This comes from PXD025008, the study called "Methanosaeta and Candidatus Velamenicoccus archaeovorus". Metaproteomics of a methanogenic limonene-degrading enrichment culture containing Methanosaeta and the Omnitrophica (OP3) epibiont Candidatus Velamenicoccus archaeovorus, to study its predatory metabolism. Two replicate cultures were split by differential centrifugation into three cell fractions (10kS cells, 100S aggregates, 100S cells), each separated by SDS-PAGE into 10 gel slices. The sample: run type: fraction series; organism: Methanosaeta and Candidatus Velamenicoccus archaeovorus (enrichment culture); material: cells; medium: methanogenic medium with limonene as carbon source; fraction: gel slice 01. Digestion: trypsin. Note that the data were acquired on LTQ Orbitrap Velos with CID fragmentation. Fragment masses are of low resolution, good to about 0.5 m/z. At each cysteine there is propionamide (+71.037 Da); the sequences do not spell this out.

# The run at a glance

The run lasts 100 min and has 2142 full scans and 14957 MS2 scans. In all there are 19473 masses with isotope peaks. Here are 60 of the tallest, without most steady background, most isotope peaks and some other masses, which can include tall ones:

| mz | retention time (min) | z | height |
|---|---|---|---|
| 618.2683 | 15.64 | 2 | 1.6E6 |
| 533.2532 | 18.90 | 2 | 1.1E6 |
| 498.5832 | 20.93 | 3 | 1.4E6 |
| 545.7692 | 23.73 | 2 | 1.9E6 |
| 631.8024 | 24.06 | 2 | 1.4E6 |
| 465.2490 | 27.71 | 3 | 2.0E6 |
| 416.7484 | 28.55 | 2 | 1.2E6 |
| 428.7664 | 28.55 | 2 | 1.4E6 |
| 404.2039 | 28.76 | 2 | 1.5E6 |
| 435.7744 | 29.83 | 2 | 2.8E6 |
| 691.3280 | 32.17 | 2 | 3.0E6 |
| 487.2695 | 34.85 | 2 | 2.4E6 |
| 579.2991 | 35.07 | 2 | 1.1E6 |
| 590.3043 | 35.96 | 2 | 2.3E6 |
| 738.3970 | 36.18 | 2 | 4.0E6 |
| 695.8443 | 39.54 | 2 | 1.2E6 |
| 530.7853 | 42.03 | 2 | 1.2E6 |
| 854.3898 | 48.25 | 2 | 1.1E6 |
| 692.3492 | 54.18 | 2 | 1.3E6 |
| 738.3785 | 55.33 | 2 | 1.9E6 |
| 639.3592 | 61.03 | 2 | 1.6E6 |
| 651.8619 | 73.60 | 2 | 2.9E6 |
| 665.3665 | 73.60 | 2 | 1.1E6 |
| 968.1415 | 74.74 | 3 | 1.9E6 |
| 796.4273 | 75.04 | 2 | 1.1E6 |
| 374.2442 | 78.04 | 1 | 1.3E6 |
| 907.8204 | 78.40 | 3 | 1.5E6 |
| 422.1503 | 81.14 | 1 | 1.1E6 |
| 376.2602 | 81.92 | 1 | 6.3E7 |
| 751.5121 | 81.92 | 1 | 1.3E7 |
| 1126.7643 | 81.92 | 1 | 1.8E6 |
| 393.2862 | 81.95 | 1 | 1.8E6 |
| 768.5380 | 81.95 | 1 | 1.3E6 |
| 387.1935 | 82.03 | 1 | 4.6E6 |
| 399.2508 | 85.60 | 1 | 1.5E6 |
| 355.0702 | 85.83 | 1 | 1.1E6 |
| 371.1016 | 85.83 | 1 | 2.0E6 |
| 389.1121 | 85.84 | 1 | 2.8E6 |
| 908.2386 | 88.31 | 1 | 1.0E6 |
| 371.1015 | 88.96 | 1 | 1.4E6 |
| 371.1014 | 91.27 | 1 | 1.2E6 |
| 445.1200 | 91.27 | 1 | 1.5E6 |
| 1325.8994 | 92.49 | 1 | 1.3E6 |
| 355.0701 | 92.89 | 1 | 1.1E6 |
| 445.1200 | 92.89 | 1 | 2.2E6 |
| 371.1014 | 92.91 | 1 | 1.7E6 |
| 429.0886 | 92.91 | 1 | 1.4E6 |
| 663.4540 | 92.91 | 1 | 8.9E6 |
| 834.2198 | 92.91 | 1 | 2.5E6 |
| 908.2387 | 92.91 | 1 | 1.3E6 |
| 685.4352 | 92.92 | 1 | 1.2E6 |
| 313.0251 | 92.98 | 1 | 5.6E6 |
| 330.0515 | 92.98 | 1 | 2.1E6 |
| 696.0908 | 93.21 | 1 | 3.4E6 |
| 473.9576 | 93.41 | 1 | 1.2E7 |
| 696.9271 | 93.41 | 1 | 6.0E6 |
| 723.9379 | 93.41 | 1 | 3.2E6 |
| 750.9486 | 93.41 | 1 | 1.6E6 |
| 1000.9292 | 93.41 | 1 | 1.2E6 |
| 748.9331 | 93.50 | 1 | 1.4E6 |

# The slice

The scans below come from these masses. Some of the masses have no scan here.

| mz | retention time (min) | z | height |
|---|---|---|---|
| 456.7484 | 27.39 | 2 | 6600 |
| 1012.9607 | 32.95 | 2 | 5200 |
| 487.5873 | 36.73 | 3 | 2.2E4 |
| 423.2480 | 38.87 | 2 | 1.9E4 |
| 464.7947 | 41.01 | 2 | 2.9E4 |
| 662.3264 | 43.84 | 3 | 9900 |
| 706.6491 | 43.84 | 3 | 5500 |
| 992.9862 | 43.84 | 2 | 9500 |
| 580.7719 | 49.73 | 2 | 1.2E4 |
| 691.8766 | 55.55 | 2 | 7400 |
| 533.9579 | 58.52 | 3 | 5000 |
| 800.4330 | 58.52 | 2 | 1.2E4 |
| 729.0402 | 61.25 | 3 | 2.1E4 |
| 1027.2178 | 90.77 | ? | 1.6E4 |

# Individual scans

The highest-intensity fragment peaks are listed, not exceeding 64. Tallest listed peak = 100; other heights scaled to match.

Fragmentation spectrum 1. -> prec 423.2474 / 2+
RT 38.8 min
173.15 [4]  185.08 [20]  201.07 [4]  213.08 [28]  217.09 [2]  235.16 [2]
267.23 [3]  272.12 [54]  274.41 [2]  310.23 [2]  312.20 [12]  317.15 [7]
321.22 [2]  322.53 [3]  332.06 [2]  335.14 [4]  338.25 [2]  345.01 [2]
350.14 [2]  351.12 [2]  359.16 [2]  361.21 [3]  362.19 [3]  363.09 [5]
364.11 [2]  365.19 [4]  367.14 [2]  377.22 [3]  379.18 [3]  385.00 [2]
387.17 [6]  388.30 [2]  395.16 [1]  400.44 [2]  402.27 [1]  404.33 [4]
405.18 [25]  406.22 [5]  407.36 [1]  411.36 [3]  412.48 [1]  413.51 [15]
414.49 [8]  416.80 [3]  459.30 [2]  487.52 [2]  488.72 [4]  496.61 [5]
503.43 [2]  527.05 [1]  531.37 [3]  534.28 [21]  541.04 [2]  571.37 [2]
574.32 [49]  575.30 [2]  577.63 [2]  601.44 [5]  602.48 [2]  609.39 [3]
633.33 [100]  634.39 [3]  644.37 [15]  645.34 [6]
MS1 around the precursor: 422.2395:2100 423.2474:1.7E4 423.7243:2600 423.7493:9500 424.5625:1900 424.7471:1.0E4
Candidates:
1. LVVFDPR (98%)
Ion assignments:
185.08  a2
213.08  b2
272.12  y2
312.20  b3
387.17  y3
388.30  y3 isotope
459.30  b4
534.28  y4
574.32  b5
575.30  b5 isotope
633.33  y5
634.39  y5 isotope

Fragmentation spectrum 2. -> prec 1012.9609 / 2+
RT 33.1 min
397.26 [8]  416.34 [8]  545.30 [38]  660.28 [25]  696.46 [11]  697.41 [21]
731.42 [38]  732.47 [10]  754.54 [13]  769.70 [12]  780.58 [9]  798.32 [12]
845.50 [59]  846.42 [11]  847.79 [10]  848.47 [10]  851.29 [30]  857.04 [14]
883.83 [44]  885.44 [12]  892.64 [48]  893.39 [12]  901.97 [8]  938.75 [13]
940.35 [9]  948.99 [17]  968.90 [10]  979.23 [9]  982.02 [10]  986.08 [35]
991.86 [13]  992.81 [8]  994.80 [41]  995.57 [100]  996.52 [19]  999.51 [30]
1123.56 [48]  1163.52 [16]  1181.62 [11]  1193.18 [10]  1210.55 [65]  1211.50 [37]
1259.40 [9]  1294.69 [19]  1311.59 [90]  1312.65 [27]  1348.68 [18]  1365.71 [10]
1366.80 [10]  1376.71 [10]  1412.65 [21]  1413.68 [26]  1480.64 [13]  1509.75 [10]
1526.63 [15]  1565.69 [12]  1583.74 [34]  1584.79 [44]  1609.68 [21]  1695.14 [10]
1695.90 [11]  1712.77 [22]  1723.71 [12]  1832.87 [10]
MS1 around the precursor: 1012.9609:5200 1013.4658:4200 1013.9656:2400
Candidates:
1. GAIAEGNTTSDYNADEIQR (99%)
Ion assignments:
416.34  y3
545.30  y4
660.28  y5
696.46  b8-H2O
697.41  b8-NH3
731.42  y6
732.47  y6 isotope
798.32  b9-NH3
845.50  y7
846.42  y7 isotope
857.04  y15(2+)
885.44  b10-NH3
892.64  y16(2+)
948.99  y17(2+)
999.51  b11-H2O
1123.56  y9
1163.52  b12-NH3
1210.55  y10
1211.50  y10 isotope
1311.59  y11
1312.65  y11 isotope
1348.68  b14-NH3
1365.71  b14
1366.80  b14 isotope
1412.65  y12
1480.64  b15
1509.75  y13-NH3
1526.63  y13
1565.69  y14-H2O
1583.74  y14
1609.68  b16
1712.77  y15
1832.87  b18-H2O

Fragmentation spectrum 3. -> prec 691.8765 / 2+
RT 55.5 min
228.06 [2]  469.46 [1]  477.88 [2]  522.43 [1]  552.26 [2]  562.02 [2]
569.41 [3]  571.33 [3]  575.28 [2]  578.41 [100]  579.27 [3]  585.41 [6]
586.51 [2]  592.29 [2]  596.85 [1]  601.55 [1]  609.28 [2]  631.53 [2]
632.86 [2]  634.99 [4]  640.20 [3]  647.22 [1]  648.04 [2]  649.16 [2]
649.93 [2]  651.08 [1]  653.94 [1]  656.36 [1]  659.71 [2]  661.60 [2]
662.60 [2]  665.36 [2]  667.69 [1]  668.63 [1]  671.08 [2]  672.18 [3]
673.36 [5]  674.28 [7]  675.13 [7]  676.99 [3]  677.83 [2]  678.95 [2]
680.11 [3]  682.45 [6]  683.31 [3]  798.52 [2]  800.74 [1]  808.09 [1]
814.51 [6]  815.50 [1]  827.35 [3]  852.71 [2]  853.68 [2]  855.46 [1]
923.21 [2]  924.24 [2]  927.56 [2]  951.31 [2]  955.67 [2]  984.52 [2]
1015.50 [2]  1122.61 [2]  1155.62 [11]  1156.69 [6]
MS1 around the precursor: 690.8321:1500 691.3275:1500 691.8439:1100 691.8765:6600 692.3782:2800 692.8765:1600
Candidates:
1. NLPMLNDPTVLR (99%)
Ion assignments:
569.41  b5
578.41  y10(2+)
585.41  y5
586.51  y5 isotope
634.99  y11(2+)
682.45  y6-H2O
798.52  b7
814.51  y7
815.50  y7 isotope
927.56  y8
1155.62  y10
1156.69  y10 isotope

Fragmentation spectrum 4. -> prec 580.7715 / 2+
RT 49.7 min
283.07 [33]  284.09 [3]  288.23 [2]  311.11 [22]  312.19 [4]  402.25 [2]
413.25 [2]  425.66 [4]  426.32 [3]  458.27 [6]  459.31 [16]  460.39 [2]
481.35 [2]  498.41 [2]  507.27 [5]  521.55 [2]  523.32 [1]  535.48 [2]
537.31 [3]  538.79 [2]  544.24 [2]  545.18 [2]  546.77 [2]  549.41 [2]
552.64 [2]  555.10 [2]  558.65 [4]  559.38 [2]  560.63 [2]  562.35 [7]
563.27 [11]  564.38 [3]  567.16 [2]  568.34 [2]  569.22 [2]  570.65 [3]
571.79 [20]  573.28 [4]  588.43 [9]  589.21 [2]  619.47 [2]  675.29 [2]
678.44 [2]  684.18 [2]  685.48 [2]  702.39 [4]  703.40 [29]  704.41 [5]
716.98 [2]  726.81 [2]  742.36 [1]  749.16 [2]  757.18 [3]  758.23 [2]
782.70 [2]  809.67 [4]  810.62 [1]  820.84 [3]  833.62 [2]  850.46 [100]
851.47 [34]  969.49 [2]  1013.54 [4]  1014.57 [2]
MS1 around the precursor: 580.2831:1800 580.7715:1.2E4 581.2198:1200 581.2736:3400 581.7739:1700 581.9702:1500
Candidates:
1. FYFDEGNLR (99%)
Ion assignments:
283.07  a2
311.11  b2
458.27  b3
459.31  y4
460.39  y4 isotope
507.27  y8(2+)
571.79  precursor-H2O(2+)
573.28  b4
588.43  y5
702.39  b5
703.40  y6
704.41  y6 isotope
850.46  y7
851.47  y7 isotope
1013.54  y8
1014.57  y8 isotope

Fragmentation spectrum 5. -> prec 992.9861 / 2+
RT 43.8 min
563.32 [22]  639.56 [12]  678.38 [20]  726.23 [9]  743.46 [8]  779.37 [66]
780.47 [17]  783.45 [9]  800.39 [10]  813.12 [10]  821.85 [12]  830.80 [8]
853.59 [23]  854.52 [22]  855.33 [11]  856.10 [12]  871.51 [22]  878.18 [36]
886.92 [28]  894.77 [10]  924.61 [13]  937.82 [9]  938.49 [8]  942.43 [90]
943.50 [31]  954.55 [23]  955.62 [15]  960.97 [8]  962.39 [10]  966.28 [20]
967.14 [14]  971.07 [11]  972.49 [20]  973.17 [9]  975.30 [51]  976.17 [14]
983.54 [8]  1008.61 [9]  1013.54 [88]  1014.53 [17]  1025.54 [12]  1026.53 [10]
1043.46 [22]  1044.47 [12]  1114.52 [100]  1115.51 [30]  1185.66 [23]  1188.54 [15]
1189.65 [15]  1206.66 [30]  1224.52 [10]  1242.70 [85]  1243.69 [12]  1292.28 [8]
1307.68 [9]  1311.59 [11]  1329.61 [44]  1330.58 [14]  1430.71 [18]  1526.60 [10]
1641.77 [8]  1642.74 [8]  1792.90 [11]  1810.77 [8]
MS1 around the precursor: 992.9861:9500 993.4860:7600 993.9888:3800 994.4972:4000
Candidates:
1. VIIDNTSGATAYTDCTIR (99%)
Ion assignments:
563.32  y4
678.38  y5
743.46  b7
779.37  y6
780.47  y6 isotope
783.45  b8-NH3
800.39  b8
871.51  b9
878.18  y16-H2O(2+)
886.92  y16(2+)
942.43  y7
943.50  y7 isotope
954.55  b10-H2O
955.62  b10-H2O isotope
972.49  b10
983.54  precursor-H2O(2+)
1013.54  y8
1014.53  y8 isotope
1025.54  b11-H2O
1043.46  b11
1044.47  b11 isotope
1114.52  y9
1115.51  y9 isotope
1185.66  y10
1188.54  b12-H2O
1206.66  b12
1242.70  y11
1243.69  y11 isotope
1307.68  b13
1311.59  y12-H2O
1329.61  y12
1330.58  y12 isotope
1430.71  y13
1641.77  y15-H2O
1792.90  b17-H2O
1810.77  b17

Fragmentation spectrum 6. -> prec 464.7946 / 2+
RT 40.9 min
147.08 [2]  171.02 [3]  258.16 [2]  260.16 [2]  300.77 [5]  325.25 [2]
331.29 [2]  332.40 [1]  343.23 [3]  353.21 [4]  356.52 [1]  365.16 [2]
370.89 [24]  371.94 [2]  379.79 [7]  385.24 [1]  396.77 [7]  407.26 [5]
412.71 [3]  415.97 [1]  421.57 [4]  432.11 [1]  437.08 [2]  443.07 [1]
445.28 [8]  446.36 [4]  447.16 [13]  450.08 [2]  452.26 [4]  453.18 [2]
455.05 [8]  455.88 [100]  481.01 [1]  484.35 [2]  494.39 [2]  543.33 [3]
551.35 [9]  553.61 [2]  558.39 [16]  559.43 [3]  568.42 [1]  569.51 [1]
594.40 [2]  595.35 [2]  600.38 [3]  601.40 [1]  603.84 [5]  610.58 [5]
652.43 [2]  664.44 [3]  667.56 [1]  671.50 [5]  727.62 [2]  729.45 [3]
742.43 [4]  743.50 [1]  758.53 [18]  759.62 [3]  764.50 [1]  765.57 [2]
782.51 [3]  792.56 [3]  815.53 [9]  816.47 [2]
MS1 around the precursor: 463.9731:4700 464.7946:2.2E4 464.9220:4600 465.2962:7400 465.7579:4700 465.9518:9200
Candidates:
1. LGSLINAIK (99%)
Ion assignments:
258.16  b3
331.29  y3
343.23  a4
353.21  b4-H2O
370.89  y7-H2O(2+)
379.79  y7(2+)
445.28  y4
455.88  precursor-H2O(2+)
484.35  b5
558.39  y5
559.43  y5 isotope
652.43  b7-NH3
671.50  y6
758.53  y7
759.62  y7 isotope
765.57  b8-NH3
782.51  b8
815.53  y8
816.47  y8 isotope

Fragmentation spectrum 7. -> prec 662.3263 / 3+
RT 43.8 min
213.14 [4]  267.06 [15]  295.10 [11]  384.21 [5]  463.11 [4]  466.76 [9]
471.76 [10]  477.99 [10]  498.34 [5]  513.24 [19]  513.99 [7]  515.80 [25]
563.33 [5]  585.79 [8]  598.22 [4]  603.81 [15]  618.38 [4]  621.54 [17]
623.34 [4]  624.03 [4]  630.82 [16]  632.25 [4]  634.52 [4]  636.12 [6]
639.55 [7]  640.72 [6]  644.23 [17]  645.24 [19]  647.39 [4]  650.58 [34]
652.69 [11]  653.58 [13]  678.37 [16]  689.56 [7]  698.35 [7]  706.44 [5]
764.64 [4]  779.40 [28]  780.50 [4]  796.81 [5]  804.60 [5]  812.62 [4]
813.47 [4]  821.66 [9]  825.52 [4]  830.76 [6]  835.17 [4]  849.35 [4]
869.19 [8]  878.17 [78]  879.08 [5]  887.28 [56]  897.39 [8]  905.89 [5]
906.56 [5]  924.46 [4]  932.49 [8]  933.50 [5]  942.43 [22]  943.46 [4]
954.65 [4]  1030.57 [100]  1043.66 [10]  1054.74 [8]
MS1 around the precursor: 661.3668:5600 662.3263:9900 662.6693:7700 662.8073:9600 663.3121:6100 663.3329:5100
Same neutral mass as scan 5, at another charge and at about the same time. Recurring here: that scan's b11, y4, y5, y6, y7 and y16(2+).
Candidates:
1. VIIDNTSGATAYTDCTIR (90%)
Ion assignments:
213.14  b2
471.76  y7(2+)
477.99  b10-H2O(2+)
513.24  b11-H2O(2+)
563.33  y4
603.81  b12(2+)
678.37  y5
779.40  y6
780.50  y6 isotope
878.17  y16-H2O(2+)
887.28  y16(2+)
924.46  y7-H2O
942.43  y7
1043.66  b11

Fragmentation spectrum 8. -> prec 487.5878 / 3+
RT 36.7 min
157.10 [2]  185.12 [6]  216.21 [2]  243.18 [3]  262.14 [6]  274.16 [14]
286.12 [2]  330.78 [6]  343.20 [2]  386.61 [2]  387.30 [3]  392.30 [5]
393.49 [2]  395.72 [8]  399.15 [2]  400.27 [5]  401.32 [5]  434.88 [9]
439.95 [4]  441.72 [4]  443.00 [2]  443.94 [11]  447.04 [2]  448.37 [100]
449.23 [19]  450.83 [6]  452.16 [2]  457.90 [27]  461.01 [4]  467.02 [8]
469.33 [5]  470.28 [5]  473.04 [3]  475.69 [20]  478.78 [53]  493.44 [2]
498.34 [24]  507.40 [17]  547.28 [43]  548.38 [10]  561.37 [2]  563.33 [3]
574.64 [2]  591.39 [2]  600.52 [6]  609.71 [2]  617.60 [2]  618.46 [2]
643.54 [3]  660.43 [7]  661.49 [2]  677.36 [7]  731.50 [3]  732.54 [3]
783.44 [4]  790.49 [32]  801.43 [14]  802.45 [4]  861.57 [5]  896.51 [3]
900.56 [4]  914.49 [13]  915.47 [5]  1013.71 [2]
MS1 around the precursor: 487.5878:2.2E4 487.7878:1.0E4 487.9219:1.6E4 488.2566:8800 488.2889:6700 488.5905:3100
Candidates: not identified

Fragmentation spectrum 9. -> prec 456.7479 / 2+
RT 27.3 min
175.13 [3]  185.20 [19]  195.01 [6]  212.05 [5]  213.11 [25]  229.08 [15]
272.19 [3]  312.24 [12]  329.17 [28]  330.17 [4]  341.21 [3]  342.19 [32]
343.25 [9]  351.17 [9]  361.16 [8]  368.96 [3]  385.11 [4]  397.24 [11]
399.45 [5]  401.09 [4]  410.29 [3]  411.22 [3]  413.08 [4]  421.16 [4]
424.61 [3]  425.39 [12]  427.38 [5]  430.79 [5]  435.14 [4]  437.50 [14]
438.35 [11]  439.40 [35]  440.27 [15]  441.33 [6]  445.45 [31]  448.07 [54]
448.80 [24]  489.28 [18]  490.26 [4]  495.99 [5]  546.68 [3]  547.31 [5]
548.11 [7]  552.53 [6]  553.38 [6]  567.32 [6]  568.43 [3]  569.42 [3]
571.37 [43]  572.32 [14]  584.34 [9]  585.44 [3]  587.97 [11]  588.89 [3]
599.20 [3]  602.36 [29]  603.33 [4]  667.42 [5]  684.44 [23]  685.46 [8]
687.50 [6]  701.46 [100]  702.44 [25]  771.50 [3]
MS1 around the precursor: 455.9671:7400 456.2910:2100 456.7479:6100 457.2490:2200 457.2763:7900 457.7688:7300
Candidates:
1. NNLLEGPR (99%)
Ion assignments:
175.13  y1
212.05  b2-NH3
229.08  b2
272.19  y2
312.24  y3-NH3
329.17  y3
342.19  b3
448.07  precursor-H2O(2+)
553.38  y5-H2O
567.32  b5-NH3
568.43  b5-NH3 isotope
571.37  y5
572.32  y5 isotope
584.34  b5
585.44  b5 isotope
667.42  y6-NH3
684.44  y6
685.46  y6 isotope

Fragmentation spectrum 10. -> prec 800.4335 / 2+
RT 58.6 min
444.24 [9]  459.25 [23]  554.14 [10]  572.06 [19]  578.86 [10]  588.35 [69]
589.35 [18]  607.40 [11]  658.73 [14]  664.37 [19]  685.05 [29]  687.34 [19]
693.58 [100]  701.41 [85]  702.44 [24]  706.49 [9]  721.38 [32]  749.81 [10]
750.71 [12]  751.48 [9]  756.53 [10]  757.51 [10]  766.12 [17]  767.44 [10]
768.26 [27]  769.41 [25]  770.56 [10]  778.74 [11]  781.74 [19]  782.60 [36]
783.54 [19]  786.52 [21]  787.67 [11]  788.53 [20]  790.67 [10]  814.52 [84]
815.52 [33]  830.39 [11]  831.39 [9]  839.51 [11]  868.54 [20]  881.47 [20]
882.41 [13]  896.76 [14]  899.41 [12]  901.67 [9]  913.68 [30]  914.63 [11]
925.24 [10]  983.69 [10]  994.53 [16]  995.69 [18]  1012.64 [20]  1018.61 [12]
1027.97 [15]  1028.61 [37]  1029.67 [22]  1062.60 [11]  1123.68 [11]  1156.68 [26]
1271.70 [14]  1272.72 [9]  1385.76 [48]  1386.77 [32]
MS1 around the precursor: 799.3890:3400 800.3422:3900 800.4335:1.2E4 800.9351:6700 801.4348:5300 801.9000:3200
Candidates:
1. TINDQDVLLEQLAK (99%)
Ion assignments:
444.24  b4
459.25  y4
578.86  y10(2+)
588.35  y5
589.35  y5 isotope
687.34  b6
693.58  y12(2+)
701.41  y6
702.44  y6 isotope
786.52  b7
787.67  b7 isotope
814.52  y7
815.52  y7 isotope
881.47  b8-H2O
899.41  b8
913.68  y8
914.63  y8 isotope
994.53  b9-H2O
1012.64  b9
1028.61  y9
1029.67  y9 isotope
1123.68  b10-H2O
1156.68  y10
1271.70  y11
1272.72  y11 isotope
1385.76  y12
1386.77  y12 isotope

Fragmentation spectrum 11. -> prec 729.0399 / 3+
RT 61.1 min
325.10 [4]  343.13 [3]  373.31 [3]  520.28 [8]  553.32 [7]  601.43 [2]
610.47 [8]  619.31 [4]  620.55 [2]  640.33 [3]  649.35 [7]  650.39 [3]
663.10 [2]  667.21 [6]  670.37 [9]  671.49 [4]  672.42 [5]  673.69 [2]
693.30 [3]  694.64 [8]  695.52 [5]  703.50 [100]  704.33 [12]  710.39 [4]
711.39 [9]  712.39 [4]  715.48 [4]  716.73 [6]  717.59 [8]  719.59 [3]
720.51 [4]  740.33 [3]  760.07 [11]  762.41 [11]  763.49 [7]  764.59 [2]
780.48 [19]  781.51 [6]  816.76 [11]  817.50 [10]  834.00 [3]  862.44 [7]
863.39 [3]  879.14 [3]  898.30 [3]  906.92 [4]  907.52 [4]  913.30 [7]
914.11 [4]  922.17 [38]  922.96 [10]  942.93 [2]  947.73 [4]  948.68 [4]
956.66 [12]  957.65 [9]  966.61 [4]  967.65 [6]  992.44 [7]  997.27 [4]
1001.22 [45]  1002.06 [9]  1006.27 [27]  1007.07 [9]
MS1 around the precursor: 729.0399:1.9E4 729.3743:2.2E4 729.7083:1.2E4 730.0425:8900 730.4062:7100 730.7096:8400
Candidates:
1. AISAPINIWNDQQDVM[Oxidation]VVR (99%)
Ion assignments:
343.13  b4
373.31  y3
520.28  y4
610.47  y10(2+)
619.31  y5
649.35  b7-H2O
703.50  y11(2+)
717.59  b13-H2O(2+)
760.07  y12(2+)
762.41  b8-H2O
780.48  b8
781.51  b8 isotope
816.76  y13(2+)
862.44  y7
863.39  y7 isotope
922.17  y15(2+)
956.66  b17(2+)
966.61  b9
1001.22  y17(2+)
1006.27  b18(2+)

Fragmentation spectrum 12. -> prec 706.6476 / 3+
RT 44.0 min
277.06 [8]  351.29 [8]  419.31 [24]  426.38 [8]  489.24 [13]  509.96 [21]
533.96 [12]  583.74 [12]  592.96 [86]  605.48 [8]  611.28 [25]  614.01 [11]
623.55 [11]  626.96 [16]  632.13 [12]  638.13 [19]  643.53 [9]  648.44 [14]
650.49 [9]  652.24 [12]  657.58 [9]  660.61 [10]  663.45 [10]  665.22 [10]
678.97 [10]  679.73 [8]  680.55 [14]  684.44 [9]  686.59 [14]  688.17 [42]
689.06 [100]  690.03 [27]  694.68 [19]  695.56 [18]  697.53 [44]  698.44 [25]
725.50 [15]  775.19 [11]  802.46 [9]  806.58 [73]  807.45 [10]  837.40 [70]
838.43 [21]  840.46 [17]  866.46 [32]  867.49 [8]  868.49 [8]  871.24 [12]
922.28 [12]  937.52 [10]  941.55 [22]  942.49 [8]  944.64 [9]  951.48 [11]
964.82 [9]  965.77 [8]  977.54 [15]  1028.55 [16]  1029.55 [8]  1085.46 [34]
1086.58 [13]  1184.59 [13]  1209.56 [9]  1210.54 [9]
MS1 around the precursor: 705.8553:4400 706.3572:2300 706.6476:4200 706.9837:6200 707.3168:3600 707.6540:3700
Candidates:
1. ETFEPYVAESQPM[Oxidation]PGYEK (90%)
Ion assignments:
419.31  y7(2+)
489.24  b4-H2O
533.96  b9(2+)
592.96  y5
626.96  y11(2+)
806.58  y14(2+)
837.40  y7
838.43  y7 isotope
840.46  b15(2+)
866.46  b7
867.49  b7 isotope
871.24  y15(2+)
922.28  b16(2+)
937.52  b8
944.64  y16(2+)
977.54  b17-H2O(2+)

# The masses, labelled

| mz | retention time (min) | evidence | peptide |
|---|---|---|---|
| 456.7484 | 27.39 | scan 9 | NNLLEGPR |
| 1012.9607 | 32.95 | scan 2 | GAIAEGNTTSDYNADEIQR |
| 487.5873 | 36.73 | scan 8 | unknown |
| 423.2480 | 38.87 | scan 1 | LVVFDPR |
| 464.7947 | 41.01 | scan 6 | LGSLINAIK |
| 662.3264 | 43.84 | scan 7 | VIIDNTSGATAYTDCTIR |
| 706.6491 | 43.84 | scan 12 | ETFEPYVAESQPM[Oxidation]PGYEK |
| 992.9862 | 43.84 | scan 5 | VIIDNTSGATAYTDCTIR |
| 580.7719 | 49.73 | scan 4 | FYFDEGNLR |
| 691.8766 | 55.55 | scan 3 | NLPMLNDPTVLR |
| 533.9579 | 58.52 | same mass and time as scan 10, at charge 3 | TINDQDVLLEQLAK |
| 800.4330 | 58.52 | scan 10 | TINDQDVLLEQLAK |
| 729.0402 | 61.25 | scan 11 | AISAPINIWNDQQDVM[Oxidation]VVR |
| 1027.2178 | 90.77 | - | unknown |